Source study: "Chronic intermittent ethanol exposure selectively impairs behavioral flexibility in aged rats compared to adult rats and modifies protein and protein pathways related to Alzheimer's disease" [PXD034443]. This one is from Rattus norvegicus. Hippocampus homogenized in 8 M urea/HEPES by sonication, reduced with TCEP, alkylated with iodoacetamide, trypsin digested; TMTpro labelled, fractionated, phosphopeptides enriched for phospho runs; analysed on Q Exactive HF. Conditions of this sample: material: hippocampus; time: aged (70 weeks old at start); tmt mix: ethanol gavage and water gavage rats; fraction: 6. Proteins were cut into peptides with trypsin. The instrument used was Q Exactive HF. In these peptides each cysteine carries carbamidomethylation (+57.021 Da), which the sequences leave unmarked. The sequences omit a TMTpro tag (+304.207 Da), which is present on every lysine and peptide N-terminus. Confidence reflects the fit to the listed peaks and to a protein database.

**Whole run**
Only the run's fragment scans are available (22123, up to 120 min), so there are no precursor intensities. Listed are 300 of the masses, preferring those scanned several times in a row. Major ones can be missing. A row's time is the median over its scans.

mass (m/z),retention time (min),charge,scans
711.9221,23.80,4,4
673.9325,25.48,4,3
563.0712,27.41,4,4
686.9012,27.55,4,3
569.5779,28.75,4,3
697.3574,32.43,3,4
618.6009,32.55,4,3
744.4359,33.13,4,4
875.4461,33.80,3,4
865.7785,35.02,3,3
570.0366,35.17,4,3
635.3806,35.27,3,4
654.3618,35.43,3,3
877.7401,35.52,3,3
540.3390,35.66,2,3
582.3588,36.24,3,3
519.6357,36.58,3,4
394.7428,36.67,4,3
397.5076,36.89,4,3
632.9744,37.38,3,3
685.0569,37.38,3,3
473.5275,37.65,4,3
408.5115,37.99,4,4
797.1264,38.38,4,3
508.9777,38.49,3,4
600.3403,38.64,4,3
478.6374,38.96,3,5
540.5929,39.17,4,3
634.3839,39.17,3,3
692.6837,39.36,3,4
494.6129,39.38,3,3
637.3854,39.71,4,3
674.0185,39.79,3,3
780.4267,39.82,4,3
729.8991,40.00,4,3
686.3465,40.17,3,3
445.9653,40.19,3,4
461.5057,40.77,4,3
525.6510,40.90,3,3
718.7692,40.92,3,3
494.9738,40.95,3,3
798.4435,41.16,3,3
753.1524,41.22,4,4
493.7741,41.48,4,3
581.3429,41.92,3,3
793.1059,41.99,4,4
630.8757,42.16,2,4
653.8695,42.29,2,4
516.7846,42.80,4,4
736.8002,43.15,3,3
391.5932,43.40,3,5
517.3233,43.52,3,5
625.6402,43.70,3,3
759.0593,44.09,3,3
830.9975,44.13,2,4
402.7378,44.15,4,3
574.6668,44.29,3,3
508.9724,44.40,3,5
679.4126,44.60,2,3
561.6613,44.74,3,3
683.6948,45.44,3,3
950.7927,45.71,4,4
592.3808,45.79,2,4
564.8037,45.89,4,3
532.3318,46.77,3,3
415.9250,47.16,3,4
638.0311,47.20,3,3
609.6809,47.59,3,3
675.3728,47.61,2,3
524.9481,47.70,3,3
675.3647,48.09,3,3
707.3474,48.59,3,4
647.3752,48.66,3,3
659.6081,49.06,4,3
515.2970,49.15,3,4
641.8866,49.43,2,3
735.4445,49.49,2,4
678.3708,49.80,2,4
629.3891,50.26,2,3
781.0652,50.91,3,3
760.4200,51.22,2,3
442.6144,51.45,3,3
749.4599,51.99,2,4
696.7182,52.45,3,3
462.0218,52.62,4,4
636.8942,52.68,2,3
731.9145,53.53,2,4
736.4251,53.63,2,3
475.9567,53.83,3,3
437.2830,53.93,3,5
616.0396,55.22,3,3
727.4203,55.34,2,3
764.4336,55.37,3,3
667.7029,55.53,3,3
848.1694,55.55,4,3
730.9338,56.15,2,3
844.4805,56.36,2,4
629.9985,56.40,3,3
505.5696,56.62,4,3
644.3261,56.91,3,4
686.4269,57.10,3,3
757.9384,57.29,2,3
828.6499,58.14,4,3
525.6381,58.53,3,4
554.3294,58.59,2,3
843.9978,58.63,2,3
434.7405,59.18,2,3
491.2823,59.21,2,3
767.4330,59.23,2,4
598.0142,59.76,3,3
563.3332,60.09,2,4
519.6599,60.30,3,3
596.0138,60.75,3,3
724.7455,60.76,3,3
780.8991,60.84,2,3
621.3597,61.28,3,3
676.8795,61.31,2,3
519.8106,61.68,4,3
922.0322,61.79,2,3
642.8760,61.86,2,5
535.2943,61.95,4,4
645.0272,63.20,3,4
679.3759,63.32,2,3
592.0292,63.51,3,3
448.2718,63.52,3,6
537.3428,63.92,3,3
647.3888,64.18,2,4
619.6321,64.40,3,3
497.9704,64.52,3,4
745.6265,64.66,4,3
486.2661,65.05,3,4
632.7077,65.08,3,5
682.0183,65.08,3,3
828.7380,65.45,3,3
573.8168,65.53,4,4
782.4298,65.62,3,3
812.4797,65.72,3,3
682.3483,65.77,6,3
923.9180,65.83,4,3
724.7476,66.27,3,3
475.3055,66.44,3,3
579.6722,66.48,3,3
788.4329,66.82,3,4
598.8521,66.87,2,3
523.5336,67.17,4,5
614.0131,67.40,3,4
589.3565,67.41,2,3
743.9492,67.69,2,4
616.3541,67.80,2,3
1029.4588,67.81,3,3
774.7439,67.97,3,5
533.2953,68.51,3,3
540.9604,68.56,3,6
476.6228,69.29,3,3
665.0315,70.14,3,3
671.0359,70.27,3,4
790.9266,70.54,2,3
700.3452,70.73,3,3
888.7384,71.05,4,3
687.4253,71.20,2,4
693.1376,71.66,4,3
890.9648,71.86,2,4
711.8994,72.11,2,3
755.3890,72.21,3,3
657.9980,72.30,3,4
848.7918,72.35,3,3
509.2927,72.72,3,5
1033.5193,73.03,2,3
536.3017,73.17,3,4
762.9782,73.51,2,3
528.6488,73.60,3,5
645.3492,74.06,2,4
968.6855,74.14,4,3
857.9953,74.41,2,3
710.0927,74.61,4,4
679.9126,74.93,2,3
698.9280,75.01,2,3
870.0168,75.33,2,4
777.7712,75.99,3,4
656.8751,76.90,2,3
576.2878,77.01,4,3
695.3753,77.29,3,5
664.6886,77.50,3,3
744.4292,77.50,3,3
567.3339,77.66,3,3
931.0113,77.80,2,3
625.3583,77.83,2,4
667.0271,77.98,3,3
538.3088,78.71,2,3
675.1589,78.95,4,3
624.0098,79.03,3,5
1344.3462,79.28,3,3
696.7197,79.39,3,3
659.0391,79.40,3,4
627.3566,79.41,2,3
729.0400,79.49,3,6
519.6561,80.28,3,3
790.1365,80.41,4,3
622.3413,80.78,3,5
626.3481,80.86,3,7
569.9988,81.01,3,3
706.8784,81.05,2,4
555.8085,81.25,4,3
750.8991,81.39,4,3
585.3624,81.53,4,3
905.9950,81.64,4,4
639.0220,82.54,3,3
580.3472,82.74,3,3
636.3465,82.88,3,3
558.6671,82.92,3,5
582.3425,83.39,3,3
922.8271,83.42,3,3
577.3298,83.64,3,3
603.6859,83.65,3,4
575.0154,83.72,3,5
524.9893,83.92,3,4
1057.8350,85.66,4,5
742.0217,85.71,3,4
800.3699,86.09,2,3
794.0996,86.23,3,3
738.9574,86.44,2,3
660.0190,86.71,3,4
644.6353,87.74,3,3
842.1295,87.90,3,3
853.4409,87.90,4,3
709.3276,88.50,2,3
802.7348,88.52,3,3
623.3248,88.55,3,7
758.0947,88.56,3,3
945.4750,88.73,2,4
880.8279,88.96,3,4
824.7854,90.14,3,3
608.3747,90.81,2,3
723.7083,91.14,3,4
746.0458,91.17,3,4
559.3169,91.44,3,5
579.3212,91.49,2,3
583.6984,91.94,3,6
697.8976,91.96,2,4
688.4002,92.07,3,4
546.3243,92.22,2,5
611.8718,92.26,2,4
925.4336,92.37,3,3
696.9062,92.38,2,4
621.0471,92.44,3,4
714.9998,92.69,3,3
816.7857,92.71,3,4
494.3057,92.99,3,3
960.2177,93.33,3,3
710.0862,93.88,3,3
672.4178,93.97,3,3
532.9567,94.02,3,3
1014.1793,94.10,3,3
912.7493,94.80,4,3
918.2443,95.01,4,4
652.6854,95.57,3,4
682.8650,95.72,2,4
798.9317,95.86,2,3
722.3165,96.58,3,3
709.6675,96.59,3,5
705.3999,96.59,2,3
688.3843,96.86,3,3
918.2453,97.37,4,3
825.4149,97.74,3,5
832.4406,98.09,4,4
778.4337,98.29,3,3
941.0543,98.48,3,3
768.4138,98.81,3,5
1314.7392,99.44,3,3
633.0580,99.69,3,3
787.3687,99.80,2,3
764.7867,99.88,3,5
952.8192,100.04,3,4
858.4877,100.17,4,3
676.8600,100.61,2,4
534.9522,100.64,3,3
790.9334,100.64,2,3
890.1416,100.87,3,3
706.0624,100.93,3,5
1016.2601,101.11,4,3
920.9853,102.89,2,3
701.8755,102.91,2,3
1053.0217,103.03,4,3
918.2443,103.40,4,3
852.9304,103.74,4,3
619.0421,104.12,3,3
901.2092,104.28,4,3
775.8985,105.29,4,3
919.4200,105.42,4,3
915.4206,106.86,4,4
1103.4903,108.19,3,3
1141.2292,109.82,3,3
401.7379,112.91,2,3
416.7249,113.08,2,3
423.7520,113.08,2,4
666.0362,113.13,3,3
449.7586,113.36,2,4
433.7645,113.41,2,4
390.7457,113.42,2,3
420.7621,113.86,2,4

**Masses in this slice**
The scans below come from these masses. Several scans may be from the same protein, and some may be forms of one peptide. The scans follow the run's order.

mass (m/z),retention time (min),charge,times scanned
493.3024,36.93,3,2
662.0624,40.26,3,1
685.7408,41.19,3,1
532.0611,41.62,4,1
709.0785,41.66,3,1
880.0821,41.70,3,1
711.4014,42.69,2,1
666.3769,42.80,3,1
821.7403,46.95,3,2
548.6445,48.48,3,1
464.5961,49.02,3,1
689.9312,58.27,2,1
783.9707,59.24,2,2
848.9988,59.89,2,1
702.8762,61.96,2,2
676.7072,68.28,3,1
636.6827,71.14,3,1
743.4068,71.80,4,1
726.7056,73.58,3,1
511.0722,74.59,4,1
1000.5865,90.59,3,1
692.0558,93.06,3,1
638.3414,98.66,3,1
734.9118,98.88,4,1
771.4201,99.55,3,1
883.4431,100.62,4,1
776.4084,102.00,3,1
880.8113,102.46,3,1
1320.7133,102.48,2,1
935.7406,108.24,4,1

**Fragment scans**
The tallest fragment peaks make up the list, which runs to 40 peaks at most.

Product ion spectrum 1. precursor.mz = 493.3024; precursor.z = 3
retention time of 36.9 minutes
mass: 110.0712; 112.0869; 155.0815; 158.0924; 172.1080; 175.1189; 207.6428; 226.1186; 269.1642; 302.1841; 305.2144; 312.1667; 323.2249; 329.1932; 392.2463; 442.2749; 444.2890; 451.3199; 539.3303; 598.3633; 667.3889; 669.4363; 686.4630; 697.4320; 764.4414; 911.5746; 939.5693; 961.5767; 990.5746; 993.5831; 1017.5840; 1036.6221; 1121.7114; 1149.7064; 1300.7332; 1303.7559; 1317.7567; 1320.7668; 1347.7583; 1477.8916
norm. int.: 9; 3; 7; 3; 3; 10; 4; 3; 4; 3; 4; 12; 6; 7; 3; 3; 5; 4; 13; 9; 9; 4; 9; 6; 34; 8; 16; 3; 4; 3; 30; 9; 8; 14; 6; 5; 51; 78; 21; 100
Putative peptide: RPGVPGAPLPGR 99%
Explained peaks:
Imm-R-NH3	112.0869
y1-NH3	158.0924
y1	175.1189
internal-PGA	226.1186
whole tag	305.2144
y3-NH3	312.1667
y3	329.1932
y4	442.2749
y5	539.3303
b3-NH3	598.3633
y7	667.3889
b4-NH3	697.4320
y8	764.4414
a7	911.5746
b7	939.5693
y11	1017.5840
b8	1036.6221
a9	1121.7114
b9	1149.7064
prec	1477.8916

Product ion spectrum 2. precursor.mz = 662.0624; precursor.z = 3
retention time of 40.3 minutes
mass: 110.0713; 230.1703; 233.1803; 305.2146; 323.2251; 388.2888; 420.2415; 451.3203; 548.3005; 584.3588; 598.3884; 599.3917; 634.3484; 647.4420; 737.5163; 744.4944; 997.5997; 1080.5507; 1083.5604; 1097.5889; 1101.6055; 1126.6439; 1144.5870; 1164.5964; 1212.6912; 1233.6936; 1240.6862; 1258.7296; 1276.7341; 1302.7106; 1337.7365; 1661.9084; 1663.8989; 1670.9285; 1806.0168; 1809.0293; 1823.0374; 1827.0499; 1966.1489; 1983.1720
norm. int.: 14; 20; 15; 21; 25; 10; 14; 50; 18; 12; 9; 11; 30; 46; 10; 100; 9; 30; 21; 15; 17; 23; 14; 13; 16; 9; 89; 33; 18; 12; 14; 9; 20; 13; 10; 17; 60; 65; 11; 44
Putative peptide: KMEENPPVK 99%
Explained peaks:
whole tag	305.2146
y1	451.3203
y3	647.4420
b1	737.5163
y4	744.4944
b3	997.5997
b4	1126.6439
a5	1212.6912
b5	1240.6862
b6	1337.7365

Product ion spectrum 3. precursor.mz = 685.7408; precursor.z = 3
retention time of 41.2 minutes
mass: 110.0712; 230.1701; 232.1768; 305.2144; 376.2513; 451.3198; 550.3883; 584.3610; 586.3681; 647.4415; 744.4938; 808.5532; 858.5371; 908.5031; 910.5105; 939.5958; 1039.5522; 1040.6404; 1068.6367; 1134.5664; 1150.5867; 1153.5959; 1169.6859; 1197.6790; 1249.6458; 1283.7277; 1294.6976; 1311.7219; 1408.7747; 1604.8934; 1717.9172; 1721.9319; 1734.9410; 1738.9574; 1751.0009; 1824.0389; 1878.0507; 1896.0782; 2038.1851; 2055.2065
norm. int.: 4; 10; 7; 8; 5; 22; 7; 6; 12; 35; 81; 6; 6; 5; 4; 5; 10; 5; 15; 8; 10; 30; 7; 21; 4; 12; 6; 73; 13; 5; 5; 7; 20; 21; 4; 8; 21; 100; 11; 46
Relative to scan 2, this peptide measures about 71.04 Da heavier. Recurring here: scan 2's y1, y3 and y4. Moved by the same mass: scan 2's b1 to 808.5532 (b2 here), b3 to 1068.6367 (b4 here), b4 to 1197.6790 (b5 here), b5 to 1311.7219 (b6 here), b6 to 1408.7747 (b7 here).
Putative peptide: AKMEENPPVK 99%
Explained peaks:
whole tag	305.2144
b1	376.2513
y1	451.3198
y2	550.3883
y3	647.4415
y4	744.4938
b2	808.5532
y5	858.5371
b3	939.5958
a4	1040.6404
b4	1068.6367
a5	1169.6859
b5	1197.6790
a6	1283.7277
b6-NH3	1294.6976
b6	1311.7219
b7	1408.7747
b9	1604.8934
prec	2055.2065

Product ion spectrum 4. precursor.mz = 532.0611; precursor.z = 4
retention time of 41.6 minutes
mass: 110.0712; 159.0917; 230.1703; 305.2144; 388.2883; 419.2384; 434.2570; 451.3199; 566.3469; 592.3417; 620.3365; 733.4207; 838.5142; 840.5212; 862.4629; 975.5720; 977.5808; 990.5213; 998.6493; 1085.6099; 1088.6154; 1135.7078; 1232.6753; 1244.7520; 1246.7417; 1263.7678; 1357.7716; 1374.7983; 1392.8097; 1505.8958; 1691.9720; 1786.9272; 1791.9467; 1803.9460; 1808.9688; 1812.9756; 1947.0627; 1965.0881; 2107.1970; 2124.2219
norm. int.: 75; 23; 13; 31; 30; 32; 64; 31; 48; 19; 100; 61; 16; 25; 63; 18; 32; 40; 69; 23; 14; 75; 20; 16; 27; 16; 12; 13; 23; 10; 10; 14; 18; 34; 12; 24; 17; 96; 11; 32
Putative peptide: EWLEQHKDK 99%
Explained peaks:
Imm-H	110.0712
Imm-W	159.0917
whole tag	305.2144
b1	434.2570
y1	451.3199
y2	566.3469
a2	592.3417
b2	620.3365
b3	733.4207
b4	862.4629
b5	990.5213
y3	998.6493
y4	1135.7078
y5-NH3	1246.7417
y5	1263.7678
y6-H2O	1374.7983
y6	1392.8097
y7	1505.8958
y8	1691.9720

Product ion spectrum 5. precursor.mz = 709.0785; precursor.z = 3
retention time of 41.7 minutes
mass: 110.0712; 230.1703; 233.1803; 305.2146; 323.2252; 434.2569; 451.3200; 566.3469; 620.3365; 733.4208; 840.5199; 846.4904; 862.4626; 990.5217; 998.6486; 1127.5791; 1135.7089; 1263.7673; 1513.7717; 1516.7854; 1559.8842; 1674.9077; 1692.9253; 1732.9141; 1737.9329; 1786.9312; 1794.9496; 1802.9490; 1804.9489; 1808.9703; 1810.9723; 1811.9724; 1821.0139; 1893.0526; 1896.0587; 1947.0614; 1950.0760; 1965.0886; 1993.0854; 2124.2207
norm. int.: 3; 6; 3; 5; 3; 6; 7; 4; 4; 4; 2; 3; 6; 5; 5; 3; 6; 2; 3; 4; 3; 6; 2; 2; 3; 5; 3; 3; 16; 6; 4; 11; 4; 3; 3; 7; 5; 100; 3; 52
Same neutral mass as scan 4, in a different charge state and at about the same time. Recurring here: scan 4's b3, b4, b5, y1, y2, y3, y4 and y5.
Putative peptide: EWLEQHKDK 99%
Explained peaks:
Imm-H	110.0712
whole tag	305.2146
b1	434.2569
y1	451.3200
y2	566.3469
b2	620.3365
b3	733.4208
y8 2+	846.4904
b4	862.4626
b5	990.5217
y3	998.6486
b6	1127.5791
y4	1135.7089
y5	1263.7673
b7	1559.8842
b8	1674.9077

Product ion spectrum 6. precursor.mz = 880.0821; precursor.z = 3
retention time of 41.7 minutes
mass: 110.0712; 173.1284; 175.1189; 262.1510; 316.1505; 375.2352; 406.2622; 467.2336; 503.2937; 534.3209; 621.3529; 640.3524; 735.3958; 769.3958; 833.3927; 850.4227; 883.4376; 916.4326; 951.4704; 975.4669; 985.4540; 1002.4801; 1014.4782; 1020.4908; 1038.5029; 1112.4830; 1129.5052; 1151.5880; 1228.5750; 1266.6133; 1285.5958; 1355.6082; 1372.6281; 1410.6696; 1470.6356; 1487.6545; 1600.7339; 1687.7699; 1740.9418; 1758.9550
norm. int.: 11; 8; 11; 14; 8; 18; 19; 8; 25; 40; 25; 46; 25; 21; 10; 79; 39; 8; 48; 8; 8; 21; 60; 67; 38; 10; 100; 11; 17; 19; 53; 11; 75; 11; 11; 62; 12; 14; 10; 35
Putative peptide: TQSNDTSLDSGVDMNEHQLSR 99%
Explained peaks:
Imm-H	110.0712
y1	175.1189
y2	262.1510
internal-SLD	316.1505
y3	375.2352
b1	406.2622
y4	503.2937
b2	534.3209
b3	621.3529
y5	640.3524
b4	735.3958
y6	769.3958
b5-NH3	833.3927
b5	850.4227
y7	883.4376
b6	951.4704
y8	1014.4782
b7-H2O	1020.4908
b7	1038.5029
y9-NH3	1112.4830
y9	1129.5052
b8	1151.5880
y10	1228.5750
b9	1266.6133
y11	1285.5958
y12-NH3	1355.6082
y12	1372.6281
b11	1410.6696
y13-NH3	1470.6356
y13	1487.6545
y14	1600.7339
y15	1687.7699

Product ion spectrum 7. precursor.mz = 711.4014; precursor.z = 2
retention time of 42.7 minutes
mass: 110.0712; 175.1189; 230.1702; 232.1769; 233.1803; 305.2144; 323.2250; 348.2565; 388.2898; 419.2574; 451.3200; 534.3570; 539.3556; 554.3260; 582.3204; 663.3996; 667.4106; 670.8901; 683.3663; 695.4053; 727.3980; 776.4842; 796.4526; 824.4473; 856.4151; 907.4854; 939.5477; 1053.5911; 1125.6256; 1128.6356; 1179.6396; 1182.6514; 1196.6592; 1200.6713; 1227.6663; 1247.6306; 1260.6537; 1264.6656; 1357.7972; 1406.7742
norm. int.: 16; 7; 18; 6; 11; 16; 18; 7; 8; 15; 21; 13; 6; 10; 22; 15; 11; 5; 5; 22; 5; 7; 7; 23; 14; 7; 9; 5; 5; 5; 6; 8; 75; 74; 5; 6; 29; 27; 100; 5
Putative peptide: SFSTPM(ox)K 65%
Explained peaks:
whole tag	305.2144
y1	451.3200
y2-CH4SO	534.3570
y3	695.4053
b4	727.3980
y4	796.4526
b5	824.4473
b6-CH4SO	907.4854

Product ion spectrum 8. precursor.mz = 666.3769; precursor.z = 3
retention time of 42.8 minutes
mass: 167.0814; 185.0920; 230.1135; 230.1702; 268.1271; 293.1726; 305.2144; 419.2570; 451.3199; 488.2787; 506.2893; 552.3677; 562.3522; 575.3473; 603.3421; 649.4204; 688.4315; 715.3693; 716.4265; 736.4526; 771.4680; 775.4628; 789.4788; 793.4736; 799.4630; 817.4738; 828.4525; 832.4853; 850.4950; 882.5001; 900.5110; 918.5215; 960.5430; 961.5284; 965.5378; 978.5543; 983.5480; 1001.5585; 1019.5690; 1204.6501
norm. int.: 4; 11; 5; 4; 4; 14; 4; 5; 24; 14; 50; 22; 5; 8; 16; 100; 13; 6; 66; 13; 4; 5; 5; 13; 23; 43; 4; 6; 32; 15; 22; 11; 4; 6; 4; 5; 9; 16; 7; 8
Putative peptide: GGSPLTTTQGGSPTK 99%
Explained peaks:
internal-SP-H2O	167.0814
internal-SP	185.0920
internal-TQ	230.1135
whole tag	305.2144
b2	419.2570
y1	451.3199
b3-H2O	488.2787
b3	506.2893
y2	552.3677
a4	575.3473
b4	603.3421
y3	649.4204
a5	688.4315
b5	716.4265
y4	736.4526
y5-H2O	775.4628
a6	789.4788
y5	793.4736
b6-H2O	799.4630
b6	817.4738
y6-H2O	832.4853
y6	850.4950
b7-H2O	900.5110
b7	918.5215
y7-H2O	960.5430
y7-NH3	961.5284
y7	978.5543
b8-H2O	1001.5585
b8	1019.5690
b10	1204.6501

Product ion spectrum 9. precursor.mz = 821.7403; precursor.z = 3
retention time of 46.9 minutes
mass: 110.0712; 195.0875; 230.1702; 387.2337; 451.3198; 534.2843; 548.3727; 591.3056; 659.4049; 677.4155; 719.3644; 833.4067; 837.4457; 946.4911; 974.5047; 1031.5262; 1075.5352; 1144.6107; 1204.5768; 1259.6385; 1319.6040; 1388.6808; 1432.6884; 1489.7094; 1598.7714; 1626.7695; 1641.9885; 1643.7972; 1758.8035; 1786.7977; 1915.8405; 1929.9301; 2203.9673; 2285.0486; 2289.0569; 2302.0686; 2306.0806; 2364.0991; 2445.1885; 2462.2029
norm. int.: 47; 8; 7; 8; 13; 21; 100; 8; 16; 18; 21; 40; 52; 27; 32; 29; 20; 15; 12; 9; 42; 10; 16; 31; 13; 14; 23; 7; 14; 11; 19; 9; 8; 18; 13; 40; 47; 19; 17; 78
Putative peptide: NN(deam)GQNLEEDLGHCEPK 90%; N(deam)NGQNLEEDLGHCEPK 5%
Explained peaks for the first candidate:
Imm-H	110.0712
internal-GH	195.0875
y1	451.3198
b2	534.2843
y2	548.3727
b3	591.3056
y3-H2O	659.4049
y3	677.4155
b4	719.3644
b5	833.4067
y4	837.4457
b6	946.4911
y5	974.5047
y6	1031.5262
b7	1075.5352
y7	1144.6107
b8	1204.5768
y8	1259.6385
b9	1319.6040
y9	1388.6808
b10	1432.6884
b11	1489.7094
a12	1598.7714
b12	1626.7695
a13	1758.8035
b13	1786.7977
b14	1915.8405
y14	1929.9301

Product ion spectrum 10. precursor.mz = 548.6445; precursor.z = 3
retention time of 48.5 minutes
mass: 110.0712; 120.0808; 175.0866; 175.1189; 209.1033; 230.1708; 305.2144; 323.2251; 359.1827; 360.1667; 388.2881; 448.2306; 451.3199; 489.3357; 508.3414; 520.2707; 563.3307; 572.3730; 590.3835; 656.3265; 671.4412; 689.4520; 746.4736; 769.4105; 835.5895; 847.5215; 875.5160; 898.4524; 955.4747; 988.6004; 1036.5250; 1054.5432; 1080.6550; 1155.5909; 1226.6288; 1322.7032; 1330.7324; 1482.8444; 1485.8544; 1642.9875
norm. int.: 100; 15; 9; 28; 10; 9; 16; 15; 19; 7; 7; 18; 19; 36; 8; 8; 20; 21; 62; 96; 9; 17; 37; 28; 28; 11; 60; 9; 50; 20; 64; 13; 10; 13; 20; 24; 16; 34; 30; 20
Putative peptide: LATVGELHAAW(ox)R 75%
Explained peaks:
Imm-H	110.0712
y1	175.1189
internal-HA	209.1033
whole tag	305.2144
y2-H2O	359.1827
y2-NH3	360.1667
y3	448.2306
b2	489.3357
b8 2+	563.3307
b3-H2O	572.3730
b3	590.3835
y5	656.3265
b4-H2O	671.4412
b4	689.4520
b5	746.4736
y6	769.4105
a6	847.5215
b6	875.5160
y7	898.4524
y8	955.4747
b7	988.6004
y9-H2O	1036.5250
y9	1054.5432
y10	1155.5909
y11	1226.6288

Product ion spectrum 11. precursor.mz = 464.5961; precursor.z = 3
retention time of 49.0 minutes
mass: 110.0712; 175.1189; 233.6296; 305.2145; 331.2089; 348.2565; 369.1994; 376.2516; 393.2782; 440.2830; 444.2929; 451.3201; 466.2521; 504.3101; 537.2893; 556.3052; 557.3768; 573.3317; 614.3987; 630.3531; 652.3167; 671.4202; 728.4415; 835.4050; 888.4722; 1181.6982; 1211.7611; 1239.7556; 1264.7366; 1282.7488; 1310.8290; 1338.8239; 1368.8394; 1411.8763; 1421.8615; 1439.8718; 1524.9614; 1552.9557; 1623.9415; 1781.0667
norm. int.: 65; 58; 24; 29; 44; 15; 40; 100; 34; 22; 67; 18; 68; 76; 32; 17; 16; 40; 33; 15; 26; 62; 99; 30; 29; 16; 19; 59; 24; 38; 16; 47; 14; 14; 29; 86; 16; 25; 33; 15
Putative peptide: AQCGGGLLGVR 99%
Explained peaks:
y1	175.1189
whole tag	305.2145
y3	331.2089
a1	348.2565
b1	376.2516
y4	444.2929
b2	504.3101
y5	557.3768
y6	614.3987
y7	671.4202
y8	728.4415
b6	835.4050
y9	888.4722

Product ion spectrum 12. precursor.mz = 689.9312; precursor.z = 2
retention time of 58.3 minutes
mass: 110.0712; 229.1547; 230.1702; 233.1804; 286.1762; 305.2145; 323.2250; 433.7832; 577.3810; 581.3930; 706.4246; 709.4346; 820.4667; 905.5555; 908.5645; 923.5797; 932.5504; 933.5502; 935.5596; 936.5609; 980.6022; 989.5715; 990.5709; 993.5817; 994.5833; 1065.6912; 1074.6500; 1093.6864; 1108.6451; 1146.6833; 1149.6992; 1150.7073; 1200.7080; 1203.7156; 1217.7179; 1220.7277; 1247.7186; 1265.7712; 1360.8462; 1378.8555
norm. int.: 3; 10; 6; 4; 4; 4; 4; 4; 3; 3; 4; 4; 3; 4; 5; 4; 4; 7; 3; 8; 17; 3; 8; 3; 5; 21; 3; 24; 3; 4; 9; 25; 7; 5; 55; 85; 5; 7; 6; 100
Putative peptide: KEGGLGPL 95%
Explained peaks:
y2	229.1547
y3	286.1762
whole tag	305.2145
b3	923.5797
b4	980.6022
a5	1065.6912
b5	1093.6864
b6	1150.7073
prec	1378.8555

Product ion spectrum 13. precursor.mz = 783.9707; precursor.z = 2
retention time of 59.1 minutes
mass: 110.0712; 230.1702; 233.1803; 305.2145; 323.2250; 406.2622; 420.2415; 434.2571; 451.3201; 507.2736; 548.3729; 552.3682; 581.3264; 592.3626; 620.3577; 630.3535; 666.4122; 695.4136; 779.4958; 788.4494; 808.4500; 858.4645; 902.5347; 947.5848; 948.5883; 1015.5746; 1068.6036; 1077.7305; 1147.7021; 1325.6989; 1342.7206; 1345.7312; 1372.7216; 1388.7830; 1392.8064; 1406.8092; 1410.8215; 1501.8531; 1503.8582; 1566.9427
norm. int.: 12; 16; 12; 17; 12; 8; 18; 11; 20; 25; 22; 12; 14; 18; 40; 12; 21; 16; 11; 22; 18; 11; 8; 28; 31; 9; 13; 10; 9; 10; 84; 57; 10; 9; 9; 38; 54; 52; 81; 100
Putative peptide: DSLPALNTK 99%
Explained peaks:
whole tag	305.2145
b1	420.2415
y1	451.3201
b2	507.2736
y2	552.3682
a3	592.3626
b3	620.3577
y3	666.4122
y4	779.4958
b5	788.4494
y6	947.5848
y6 isotope	948.5883
b7	1015.5746
y8	1147.7021
prec	1566.9427

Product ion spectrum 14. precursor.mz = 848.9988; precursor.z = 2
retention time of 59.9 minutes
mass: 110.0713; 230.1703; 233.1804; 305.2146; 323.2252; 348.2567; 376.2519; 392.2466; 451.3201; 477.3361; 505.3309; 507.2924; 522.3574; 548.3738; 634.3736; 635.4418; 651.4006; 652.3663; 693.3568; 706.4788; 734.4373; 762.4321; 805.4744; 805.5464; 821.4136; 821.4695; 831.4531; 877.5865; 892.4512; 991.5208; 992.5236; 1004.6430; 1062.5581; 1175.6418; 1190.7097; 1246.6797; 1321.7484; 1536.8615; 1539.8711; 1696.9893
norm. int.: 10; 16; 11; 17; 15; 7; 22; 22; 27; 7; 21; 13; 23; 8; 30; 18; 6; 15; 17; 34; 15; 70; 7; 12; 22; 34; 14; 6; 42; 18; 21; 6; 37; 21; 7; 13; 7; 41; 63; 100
Putative peptide: AMGEQAVALAK 99%
Explained peaks:
whole tag	305.2146
a1	348.2567
b1	376.2519
y1	451.3201
y2-NH3	505.3309
b2	507.2924
y2	522.3574
y3	635.4418
y10-H2O 2+	652.3663
b4	693.3568
y4	706.4788
y5	805.5464
b5	821.4136
b6	892.4512
b7	991.5208
b7 isotope	992.5236
y7	1004.6430
b8	1062.5581
b9	1175.6418
y9	1190.7097
b10	1246.6797
y10	1321.7484
prec	1696.9893

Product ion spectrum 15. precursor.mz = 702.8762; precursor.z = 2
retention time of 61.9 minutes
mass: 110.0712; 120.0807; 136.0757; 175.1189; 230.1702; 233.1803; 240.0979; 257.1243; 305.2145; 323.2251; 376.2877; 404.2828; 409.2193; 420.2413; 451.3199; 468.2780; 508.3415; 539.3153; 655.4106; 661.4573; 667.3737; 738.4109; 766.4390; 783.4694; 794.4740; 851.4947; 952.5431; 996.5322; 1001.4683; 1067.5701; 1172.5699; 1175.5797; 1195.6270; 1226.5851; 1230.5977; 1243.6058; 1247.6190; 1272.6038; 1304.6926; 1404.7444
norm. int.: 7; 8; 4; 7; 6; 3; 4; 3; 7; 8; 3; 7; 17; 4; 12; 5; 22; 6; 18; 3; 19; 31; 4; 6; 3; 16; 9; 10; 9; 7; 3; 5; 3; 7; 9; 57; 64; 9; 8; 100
Putative peptide: VYNISDFSR 90%
Explained peaks:
Imm-F	120.0807
Imm-Y	136.0757
y1	175.1189
whole tag	305.2145
a1	376.2877
b1	404.2828
y3	409.2193
b4	794.4740
b6	996.5322
y8	1001.4683
prec	1404.7444

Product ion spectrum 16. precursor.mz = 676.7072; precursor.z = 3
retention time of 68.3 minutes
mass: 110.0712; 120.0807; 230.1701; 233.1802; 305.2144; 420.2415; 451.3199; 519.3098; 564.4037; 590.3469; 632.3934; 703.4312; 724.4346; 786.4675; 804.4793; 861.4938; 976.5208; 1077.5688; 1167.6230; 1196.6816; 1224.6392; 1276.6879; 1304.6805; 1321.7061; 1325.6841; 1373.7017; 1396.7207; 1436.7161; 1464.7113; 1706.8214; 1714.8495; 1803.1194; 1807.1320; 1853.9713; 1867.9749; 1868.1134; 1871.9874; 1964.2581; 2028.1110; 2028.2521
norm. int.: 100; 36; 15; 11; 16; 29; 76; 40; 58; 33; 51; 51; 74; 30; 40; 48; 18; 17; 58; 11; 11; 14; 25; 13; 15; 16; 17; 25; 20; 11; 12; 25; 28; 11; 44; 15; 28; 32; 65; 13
Putative peptide: DVIATFTDHCIK 99%
Explained peaks:
Imm-H	110.0712
Imm-F	120.0807
whole tag	305.2144
b1	420.2415
y1	451.3199
b2	519.3098
y2	564.4037
b3	632.3934
b4	703.4312
y3	724.4346
b5-H2O	786.4675
b5	804.4793
y4	861.4938
y5	976.5208
y6	1077.5688
b8	1167.6230
y7	1224.6392
a9	1276.6879
b9	1304.6805
y8	1325.6841
y9	1396.7207
a10	1436.7161
b10	1464.7113
prec	2028.1110

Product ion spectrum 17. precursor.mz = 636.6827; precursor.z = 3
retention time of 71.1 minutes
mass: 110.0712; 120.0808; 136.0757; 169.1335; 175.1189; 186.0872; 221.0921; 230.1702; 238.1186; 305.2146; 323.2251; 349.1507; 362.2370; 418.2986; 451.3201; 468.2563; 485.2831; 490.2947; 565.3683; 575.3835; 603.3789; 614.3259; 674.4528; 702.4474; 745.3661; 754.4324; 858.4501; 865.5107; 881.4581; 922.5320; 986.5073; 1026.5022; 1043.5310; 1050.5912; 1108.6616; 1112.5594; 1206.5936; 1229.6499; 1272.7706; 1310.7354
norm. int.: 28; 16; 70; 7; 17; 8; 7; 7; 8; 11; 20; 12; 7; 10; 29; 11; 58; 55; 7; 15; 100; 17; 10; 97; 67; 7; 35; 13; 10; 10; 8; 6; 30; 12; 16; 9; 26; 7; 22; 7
Putative peptide: GQLVYGQLMEPVNR 99%
Explained peaks:
Imm-Y	136.0757
y1	175.1189
internal-GQ	186.0872
internal-YG	221.0921
whole tag	305.2146
internal-YGQ	349.1507
b1	362.2370
y4-NH3	468.2563
y4	485.2831
b2	490.2947
a3	575.3835
b3	603.3789
y5	614.3259
a4	674.4528
b4	702.4474
y6	745.3661
y7	858.4501
b5	865.5107
b6	922.5320
y8	986.5073
y9-NH3	1026.5022
y9	1043.5310
b7	1050.5912
y10	1206.5936

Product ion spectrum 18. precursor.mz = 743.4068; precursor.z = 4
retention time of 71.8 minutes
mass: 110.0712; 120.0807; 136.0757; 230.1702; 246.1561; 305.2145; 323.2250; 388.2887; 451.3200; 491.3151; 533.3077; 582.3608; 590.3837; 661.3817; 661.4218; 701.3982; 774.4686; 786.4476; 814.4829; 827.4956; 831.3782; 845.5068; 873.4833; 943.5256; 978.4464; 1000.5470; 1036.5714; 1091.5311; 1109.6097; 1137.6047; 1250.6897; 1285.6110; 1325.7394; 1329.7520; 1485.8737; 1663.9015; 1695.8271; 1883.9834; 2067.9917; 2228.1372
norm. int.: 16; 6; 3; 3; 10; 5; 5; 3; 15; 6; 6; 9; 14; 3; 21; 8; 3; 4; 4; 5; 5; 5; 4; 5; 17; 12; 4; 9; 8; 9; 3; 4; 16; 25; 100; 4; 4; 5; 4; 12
Putative peptide: SVVAPSLEGYKNDESGFMK 99%
Explained peaks:
Imm-F	120.0807
Imm-Y	136.0757
whole tag	305.2145
y1	451.3200
b2	491.3151
y2	582.3608
b3	590.3837
b4	661.4218
y4	786.4476
b6-H2O	827.4956
b6	845.5068
y5	873.4833
y9	1663.9015
y11	1883.9834

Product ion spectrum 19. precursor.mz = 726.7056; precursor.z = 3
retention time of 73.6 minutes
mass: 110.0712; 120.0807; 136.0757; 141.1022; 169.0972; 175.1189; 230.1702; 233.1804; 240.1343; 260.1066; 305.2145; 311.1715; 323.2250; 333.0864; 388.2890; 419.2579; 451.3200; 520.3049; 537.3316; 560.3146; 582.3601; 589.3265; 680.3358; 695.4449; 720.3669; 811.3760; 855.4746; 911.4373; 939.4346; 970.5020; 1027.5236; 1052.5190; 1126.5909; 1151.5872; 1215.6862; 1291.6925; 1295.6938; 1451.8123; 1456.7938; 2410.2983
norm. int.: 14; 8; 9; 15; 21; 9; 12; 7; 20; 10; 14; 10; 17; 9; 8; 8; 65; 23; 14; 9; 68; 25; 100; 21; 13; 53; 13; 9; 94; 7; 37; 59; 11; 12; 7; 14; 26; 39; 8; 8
Putative peptide: SQCMQLVGDCLMK 99%
Explained peaks:
internal-MQ	260.1066
whole tag	305.2145
internal-GDC	333.0864
y1	451.3200
b2	520.3049
y2	582.3601
b3	680.3358
y3	695.4449
b4	811.3760
y4	855.4746
a5	911.4373
b5	939.4346
y5	970.5020
y6	1027.5236
b6	1052.5190
y7	1126.5909
b7	1151.5872

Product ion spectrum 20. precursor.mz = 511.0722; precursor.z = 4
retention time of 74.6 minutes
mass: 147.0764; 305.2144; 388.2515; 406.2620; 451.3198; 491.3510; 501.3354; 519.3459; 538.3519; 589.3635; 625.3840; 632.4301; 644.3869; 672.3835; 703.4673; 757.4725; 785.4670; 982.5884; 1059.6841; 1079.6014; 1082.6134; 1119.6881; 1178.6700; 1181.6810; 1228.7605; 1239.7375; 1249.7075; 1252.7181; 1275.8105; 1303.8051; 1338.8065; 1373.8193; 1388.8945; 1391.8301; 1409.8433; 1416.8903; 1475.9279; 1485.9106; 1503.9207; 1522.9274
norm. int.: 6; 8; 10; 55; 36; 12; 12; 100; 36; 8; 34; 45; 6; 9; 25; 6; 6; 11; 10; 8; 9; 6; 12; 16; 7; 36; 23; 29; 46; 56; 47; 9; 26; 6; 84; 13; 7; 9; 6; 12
Putative peptide: TILAVTRPFISSK 50%; TLLAVTRPFISSK 50%
Explained peaks for the first candidate:
whole tag	305.2144
b1	406.2620
y1	451.3198
a2	491.3510
b2-H2O	501.3354
b2	519.3459
y2	538.3519
y3	625.3840
b3	632.4301
b4	703.4673
y6	982.5884
b7	1059.6841
y8	1239.7375
a9	1275.8105
b9	1303.8051
y9	1338.8065
a10	1388.8945
y10-H2O	1391.8301
y10	1409.8433
b10	1416.8903
a11	1475.9279
b11-H2O	1485.9106
b11	1503.9207
y11	1522.9274

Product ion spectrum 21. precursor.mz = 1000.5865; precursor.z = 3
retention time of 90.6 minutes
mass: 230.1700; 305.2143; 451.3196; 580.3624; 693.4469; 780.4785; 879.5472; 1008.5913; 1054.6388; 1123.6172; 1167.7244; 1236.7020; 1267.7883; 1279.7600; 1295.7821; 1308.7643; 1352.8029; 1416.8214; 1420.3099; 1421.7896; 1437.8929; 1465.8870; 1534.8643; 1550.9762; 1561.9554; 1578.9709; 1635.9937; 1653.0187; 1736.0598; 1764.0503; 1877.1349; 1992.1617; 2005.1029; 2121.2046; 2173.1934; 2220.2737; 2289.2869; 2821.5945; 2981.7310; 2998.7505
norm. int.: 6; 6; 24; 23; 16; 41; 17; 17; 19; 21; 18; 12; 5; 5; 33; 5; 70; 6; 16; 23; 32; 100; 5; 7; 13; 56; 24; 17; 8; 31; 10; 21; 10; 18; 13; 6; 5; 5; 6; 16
Putative peptide: SKTELQGLIGQLDEVSLEK 99%
Explained peaks:
whole tag	305.2143
y1	451.3196
y2	580.3624
y3	693.4469
y4	780.4785
y5	879.5472
y6	1008.5913
b4	1054.6388
y7	1123.6172
b5	1167.7244
y8	1236.7020
a6	1267.7883
b6	1295.7821
b7	1352.8029
y10	1421.7896
a8	1437.8929
b8	1465.8870
y11	1534.8643
a9	1550.9762
b9-NH3	1561.9554
b9	1578.9709
b10	1635.9937
a11	1736.0598
b11	1764.0503
b12	1877.1349
b13	1992.1617
b14	2121.2046
b15	2220.2737
b16-H2O	2289.2869

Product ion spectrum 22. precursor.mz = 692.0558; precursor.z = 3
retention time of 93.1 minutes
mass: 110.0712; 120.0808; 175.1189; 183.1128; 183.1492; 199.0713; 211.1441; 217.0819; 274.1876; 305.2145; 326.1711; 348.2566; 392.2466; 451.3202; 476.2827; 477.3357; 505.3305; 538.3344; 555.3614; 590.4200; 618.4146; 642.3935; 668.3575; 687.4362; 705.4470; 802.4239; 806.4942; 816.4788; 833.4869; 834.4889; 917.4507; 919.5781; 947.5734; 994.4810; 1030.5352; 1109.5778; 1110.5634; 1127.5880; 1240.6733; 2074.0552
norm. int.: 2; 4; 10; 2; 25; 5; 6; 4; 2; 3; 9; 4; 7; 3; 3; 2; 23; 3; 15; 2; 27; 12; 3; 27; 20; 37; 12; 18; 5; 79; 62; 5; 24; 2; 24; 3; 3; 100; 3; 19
Putative peptide: SLLSELPIDCSPALVR 99%
Explained peaks:
y1	175.1189
internal-LP-CO	183.1492
internal-SE-H2O	199.0713
internal-LP	211.1441
internal-SE	217.0819
y2	274.1876
whole tag	305.2145
internal-PID	326.1711
b1	392.2466
a2	477.3357
b2	505.3305
y5-NH3	538.3344
y5	555.3614
a3	590.4200
b3	618.4146
y6	642.3935
b4-H2O	687.4362
b4	705.4470
y7	802.4239
a5	806.4942
b5-H2O	816.4788
b5	834.4889
y8	917.4507
a6	919.5781
b6	947.5734
y9	1030.5352
y10-H2O	1109.5778
y10-NH3	1110.5634
y10	1127.5880
y11	1240.6733

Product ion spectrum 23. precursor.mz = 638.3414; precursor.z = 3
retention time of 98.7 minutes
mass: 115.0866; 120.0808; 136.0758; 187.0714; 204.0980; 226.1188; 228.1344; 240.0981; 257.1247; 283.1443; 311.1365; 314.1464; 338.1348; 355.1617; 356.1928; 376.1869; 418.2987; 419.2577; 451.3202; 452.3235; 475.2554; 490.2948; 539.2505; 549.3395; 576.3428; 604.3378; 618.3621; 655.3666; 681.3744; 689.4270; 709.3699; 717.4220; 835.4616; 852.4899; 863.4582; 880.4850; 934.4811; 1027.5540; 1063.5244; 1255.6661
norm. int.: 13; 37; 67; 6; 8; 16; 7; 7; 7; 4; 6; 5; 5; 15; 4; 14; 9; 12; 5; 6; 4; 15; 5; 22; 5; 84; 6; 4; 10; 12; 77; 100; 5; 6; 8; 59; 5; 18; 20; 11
Putative peptide: NANLYFLDVVQQAN 99%
Explained peaks:
Imm-F	120.0808
Imm-Y	136.0758
y2-NH3	187.0714
y2	204.0980
internal-NL	228.1344
internal-QQ	257.1247
internal-YF-CO	283.1443
internal-YF	311.1365
y3-H2O	314.1464
internal-VQQ	356.1928
internal-FLD	376.1869
b1	419.2577
internal-FLDV	475.2554
b2	490.2948
internal-YFLD	539.2505
a3	576.3428
b3	604.3378
a4	689.4270
b4	717.4220
a5	852.4899
b5-NH3	863.4582
b5	880.4850
b6	1027.5540
b8	1255.6661

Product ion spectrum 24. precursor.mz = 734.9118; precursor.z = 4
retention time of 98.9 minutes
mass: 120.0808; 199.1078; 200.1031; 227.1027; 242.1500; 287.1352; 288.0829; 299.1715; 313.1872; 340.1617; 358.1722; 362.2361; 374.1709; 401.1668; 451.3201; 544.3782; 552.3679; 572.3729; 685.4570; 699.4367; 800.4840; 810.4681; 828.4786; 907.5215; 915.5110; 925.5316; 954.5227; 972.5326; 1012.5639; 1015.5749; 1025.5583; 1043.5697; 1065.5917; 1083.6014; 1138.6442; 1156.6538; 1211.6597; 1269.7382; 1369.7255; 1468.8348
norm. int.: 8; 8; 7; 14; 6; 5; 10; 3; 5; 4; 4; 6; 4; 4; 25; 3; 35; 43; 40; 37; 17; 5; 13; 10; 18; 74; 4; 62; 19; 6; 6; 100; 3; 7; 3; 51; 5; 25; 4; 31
Putative peptide: GPLLDDGALLQAVSAGAASPEFTK 99%
Explained peaks:
Imm-F	120.0808
internal-PE-CO	199.1078
internal-QA	200.1031
internal-PE	227.1027
internal-LQ	242.1500
internal-SAGA	287.1352
internal-DDG	288.0829
internal-QAV	299.1715
internal-LQA	313.1872
b1	362.2361
internal-PEF	374.1709
internal-LDDG	401.1668
y1	451.3201
a3	544.3782
y2	552.3679
b3	572.3729
b4	685.4570
y3	699.4367
b5	800.4840
y4-H2O	810.4681
y4	828.4786
y5-H2O	907.5215
b6	915.5110
y5	925.5316
b7-H2O	954.5227
b7	972.5326
y6	1012.5639
a8	1015.5749
b8-H2O	1025.5583
b8	1043.5697
y7-H2O	1065.5917
y7	1083.6014
b9-H2O	1138.6442
b9	1156.6538
y9	1211.6597
b10	1269.7382
y11	1369.7255
b12	1468.8348

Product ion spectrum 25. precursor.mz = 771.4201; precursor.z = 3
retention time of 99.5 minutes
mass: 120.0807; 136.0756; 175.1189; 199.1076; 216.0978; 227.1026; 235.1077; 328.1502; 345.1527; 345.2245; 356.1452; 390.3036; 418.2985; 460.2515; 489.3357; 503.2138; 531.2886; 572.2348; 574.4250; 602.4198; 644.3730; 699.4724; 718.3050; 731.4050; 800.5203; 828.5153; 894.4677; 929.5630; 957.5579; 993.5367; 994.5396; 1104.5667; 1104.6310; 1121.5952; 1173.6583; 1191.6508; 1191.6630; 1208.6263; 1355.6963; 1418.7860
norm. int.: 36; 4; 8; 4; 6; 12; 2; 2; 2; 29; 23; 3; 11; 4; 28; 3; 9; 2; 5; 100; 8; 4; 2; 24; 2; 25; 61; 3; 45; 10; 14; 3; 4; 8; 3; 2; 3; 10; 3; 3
Putative peptide: IALPEEFSQVYSLADGIR 99%
Explained peaks:
Imm-F	120.0807
Imm-Y	136.0756
y1	175.1189
internal-PE-CO	199.1076
internal-SQ	216.0978
internal-PE	227.1026
internal-FS	235.1077
y3	345.2245
internal-PEE	356.1452
a1	390.3036
b1	418.2985
y4	460.2515
b2	489.3357
internal-PEEF	503.2138
y5	531.2886
a3	574.4250
b3	602.4198
y6	644.3730
b4	699.4724
internal-PEEFSQ	718.3050
y7	731.4050
a5	800.5203
b5	828.5153
y8	894.4677
a6	929.5630
b6	957.5579
y9	993.5367
y10-NH3	1104.5667
b7	1104.6310
y10	1121.5952
b8-H2O	1173.6583
b8	1191.6630
y11	1208.6263
y12	1355.6963
b10	1418.7860

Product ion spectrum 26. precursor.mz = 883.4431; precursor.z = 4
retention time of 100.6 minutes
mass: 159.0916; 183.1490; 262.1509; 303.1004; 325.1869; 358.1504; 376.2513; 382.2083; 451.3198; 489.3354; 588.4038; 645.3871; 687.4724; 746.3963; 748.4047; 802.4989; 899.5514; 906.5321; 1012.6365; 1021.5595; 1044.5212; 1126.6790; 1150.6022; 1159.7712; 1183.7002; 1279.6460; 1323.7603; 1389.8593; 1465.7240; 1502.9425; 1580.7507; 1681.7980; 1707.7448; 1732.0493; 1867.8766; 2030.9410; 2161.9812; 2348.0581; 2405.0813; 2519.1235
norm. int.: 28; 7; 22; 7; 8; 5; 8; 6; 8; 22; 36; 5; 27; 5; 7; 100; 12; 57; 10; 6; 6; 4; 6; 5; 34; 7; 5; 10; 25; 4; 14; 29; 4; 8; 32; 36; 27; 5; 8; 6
Putative peptide: AIVVDPLNGWMYWTDWEEDPKDSR 99%
Explained peaks:
Imm-W	159.0916
y2	262.1509
internal-PLN	325.1869
internal-NGW	358.1504
b1	376.2513
internal-PLNG	382.2083
b2	489.3354
b3	588.4038
internal-DPK	645.3871
b4	687.4724
b5	802.4989
b6	899.5514
y5	906.5321
b7	1012.6365
y6	1021.5595
b8	1126.6790
y7	1150.6022
b9	1183.7002
y8	1279.6460
y9	1465.7240
y10	1580.7507
y11	1681.7980
y12	1867.8766
y13	2030.9410
y14	2161.9812
y15	2348.0581
y16	2405.0813
y17	2519.1235

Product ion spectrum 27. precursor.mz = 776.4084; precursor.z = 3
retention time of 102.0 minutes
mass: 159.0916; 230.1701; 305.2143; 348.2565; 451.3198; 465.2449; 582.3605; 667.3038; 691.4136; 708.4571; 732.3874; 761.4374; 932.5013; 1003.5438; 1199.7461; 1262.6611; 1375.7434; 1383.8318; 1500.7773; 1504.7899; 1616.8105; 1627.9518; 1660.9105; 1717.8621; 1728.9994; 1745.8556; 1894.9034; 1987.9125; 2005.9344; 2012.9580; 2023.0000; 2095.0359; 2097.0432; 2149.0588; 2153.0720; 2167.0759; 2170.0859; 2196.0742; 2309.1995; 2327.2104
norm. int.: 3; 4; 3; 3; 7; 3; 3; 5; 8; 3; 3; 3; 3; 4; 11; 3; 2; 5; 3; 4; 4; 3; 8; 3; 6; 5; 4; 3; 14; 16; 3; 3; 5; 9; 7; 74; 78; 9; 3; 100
Putative peptide: CSDATLLSSLLEEMK with a sodium ion in place of a proton (+21.982 Da) (unlocalised) 40%
Explained peaks:
whole tag	305.2143
y1	451.3198
b1	465.2449
y2	582.3605
b3	667.3038
y8	1262.6611
y9	1375.7434
b12	1616.8105
y12	1660.9105
a13	1717.8621
b13	1745.8556
prec	2327.2104

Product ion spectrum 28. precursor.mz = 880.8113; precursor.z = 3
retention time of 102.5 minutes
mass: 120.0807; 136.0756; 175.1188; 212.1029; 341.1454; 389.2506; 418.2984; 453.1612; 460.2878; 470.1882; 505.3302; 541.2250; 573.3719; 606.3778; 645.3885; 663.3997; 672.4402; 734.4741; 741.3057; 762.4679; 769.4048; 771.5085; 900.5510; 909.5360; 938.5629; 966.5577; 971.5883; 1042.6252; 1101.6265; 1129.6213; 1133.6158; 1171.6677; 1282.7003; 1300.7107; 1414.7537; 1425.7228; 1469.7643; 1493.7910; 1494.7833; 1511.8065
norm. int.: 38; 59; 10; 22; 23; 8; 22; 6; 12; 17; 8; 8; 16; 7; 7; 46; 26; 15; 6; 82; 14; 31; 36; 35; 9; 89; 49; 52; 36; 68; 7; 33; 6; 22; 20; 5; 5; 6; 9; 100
Putative peptide: ISTGVFGYPNEEAAEVVLATLR 99%
Explained peaks:
Imm-F	120.0807
Imm-Y	136.0756
y1	175.1188
internal-PN	212.1029
internal-PNE	341.1454
y3	389.2506
b1	418.2984
y4	460.2878
internal-PNEE	470.1882
b2	505.3302
internal-PNEEA	541.2250
y5	573.3719
b3	606.3778
b4-H2O	645.3885
b4	663.3997
y6	672.4402
a5	734.4741
b5	762.4679
y7	771.5085
y8	900.5510
b6	909.5360
a7	938.5629
b7	966.5577
y9	971.5883
y10	1042.6252
a8	1101.6265
b8	1129.6213
y11	1171.6677
y12-H2O	1282.7003
y12	1300.7107
y13	1414.7537
b11	1469.7643
y14-H2O	1493.7910
y14-NH3	1494.7833
y14	1511.8065

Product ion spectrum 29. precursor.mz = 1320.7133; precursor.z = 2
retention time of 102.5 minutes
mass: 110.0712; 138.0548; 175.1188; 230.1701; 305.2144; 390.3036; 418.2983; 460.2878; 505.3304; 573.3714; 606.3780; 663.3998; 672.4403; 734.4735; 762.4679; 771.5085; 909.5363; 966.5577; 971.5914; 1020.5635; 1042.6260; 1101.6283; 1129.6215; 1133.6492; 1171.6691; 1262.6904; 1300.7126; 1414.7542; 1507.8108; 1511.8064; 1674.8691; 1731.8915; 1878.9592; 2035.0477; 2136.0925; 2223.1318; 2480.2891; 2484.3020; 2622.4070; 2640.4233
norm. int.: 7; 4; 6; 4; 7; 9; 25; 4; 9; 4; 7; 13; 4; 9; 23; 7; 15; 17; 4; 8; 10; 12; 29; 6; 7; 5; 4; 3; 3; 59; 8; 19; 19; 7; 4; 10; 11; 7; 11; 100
Same neutral mass as scan 28, in a different charge state and at about the same time. Shared peaks include that scan's y6, y7, y9, y10, y11, y12, y13 and y14.
Putative peptide: ISTGVFGYPNEEAAEVVLATLR 99%
Explained peaks:
y1	175.1188
whole tag	305.2144
a1	390.3036
b1	418.2983
y4	460.2878
b2	505.3304
y5	573.3714
b3	606.3780
b4	663.3998
y6	672.4403
a5	734.4735
b5	762.4679
y7	771.5085
b6	909.5363
b7	966.5577
y9	971.5914
y10	1042.6260
a8	1101.6283
b8	1129.6215
y11	1171.6691
y12	1300.7126
y13	1414.7542
y14	1511.8064
y15	1674.8691
y16	1731.8915
y17	1878.9592
y19	2035.0477
y20	2136.0925
y21	2223.1318
prec	2640.4233

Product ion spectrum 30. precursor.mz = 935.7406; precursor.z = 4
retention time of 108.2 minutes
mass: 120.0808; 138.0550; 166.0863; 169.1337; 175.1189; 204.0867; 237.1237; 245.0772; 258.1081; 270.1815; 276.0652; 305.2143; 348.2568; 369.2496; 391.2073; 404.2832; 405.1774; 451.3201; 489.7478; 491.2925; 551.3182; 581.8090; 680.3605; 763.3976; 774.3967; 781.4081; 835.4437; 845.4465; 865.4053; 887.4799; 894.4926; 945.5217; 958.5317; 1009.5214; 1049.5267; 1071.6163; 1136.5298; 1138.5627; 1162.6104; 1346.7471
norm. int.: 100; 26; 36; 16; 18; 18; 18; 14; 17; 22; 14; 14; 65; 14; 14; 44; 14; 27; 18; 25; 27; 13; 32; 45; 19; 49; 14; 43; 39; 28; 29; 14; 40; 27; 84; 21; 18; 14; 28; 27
Putative peptide: DVADCLALILATMMPVSSNSPLTSLTFNAINR 60%
Explained peaks:
Imm-F	120.0808
y1	175.1189
whole tag	305.2143
y7	835.4437
b5	865.4053
b7	1049.5267
b8	1162.6104
y12	1346.7471

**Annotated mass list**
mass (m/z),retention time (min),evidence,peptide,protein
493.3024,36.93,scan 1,RPGVPGAPLPGR,Dip2b
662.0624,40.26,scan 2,KMEENPPVK,Vcan
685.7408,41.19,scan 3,AKMEENPPVK,Vcan
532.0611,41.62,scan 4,EWLEQHKDK,Macrod1
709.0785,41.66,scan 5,EWLEQHKDK,Macrod1
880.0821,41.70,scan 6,TQSNDTSLDSGVDMNEHQLSR,Fam171b
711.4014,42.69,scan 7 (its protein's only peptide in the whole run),SFSTPM(ox)K (uncertain),"RCG49771 (A6K4H7), if the peptide is right (rests on one peptide)"
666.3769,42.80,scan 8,GGSPLTTTQGGSPTK,Ctnnd2
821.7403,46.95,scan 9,NN(deam)GQNLEEDLGHCEPK (site uncertain),Grpel1
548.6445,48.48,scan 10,LATVGELHAAW(ox)R (uncertain),"Vcan, if the peptide is right"
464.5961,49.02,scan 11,AQCGGGLLGVR,Vcan
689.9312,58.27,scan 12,KEGGLGPL,Prdx2
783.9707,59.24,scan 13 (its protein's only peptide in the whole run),DSLPALNTK,Dgkd (rests on one peptide)
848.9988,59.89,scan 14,AMGEQAVALAK,a variant or close relative of Pcca
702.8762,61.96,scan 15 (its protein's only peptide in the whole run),VYNISDFSR,Fads1 (rests on one peptide)
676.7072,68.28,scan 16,DVIATFTDHCIK,Zzef1
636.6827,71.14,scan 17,GQLVYGQLMEPVNR,Fam171b
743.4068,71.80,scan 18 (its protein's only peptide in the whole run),SVVAPSLEGYKNDESGFMK,Pmch (rests on one peptide)
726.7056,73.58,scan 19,SQCMQLVGDCLMK,Zzef1
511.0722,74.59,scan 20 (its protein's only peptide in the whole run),TILAVTRPFISSK (I or L uncertain),Prune2 (rests on one peptide)
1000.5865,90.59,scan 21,SKTELQGLIGQLDEVSLEK,Bag5
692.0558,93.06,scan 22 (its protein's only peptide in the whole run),SLLSELPIDCSPALVR,Nprl3 (rests on one peptide)
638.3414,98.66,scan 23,NANLYFLDVVQQAN,Exoc5
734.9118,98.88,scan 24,GPLLDDGALLQAVSAGAASPEFTK,Fam98a
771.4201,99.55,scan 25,IALPEEFSQVYSLADGIR,Zzef1
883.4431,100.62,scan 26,AIVVDPLNGWMYWTDWEEDPKDSR,Lrp1
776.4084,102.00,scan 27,CSDATLLSSLLEEMK with a sodium ion in place of a proton (+21.982 Da); the site is not settled (only a guess),"Ap3d1, if the peptide is right"
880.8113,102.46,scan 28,ISTGVFGYPNEEAAEVVLATLR,Macrod1
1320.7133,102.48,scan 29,ISTGVFGYPNEEAAEVVLATLR,Macrod1
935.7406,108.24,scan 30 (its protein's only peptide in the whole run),DVADCLALILATMMPVSSNSPLTSLTFNAINR (uncertain),"Ankrd28, if the peptide is right (rests on one peptide)"

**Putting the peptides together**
- Scans 2, 3 and 11: 3 peptides of Versican core protein (Fragments) (Vcan, Q9ERB4). These scans cover residues 24-33 and 313-323 of its 2738 residues. Scan 10 may belong here too.
- Scans 4, 5, 28 and 29: 2 peptides of ADP-ribose glycohydrolase MACROD1 (Macrod1, Q8K4G6). These scans cover residues 200-230 of its 258 residues.
- Scans 6 and 17: 2 peptides of Family with sequence similarity 171, member B (Fam171b, D3ZTG3). These scans cover residues 562-575 and 694-714 of its 823 residues.
- Scans 16, 19 and 25: 3 peptides of Zinc finger ZZ-type and EF-hand domain containing 1 (Zzef1, D3ZG78). These scans cover residues 1365-1382, 1935-1947 and 2224-2235 of its 2965 residues.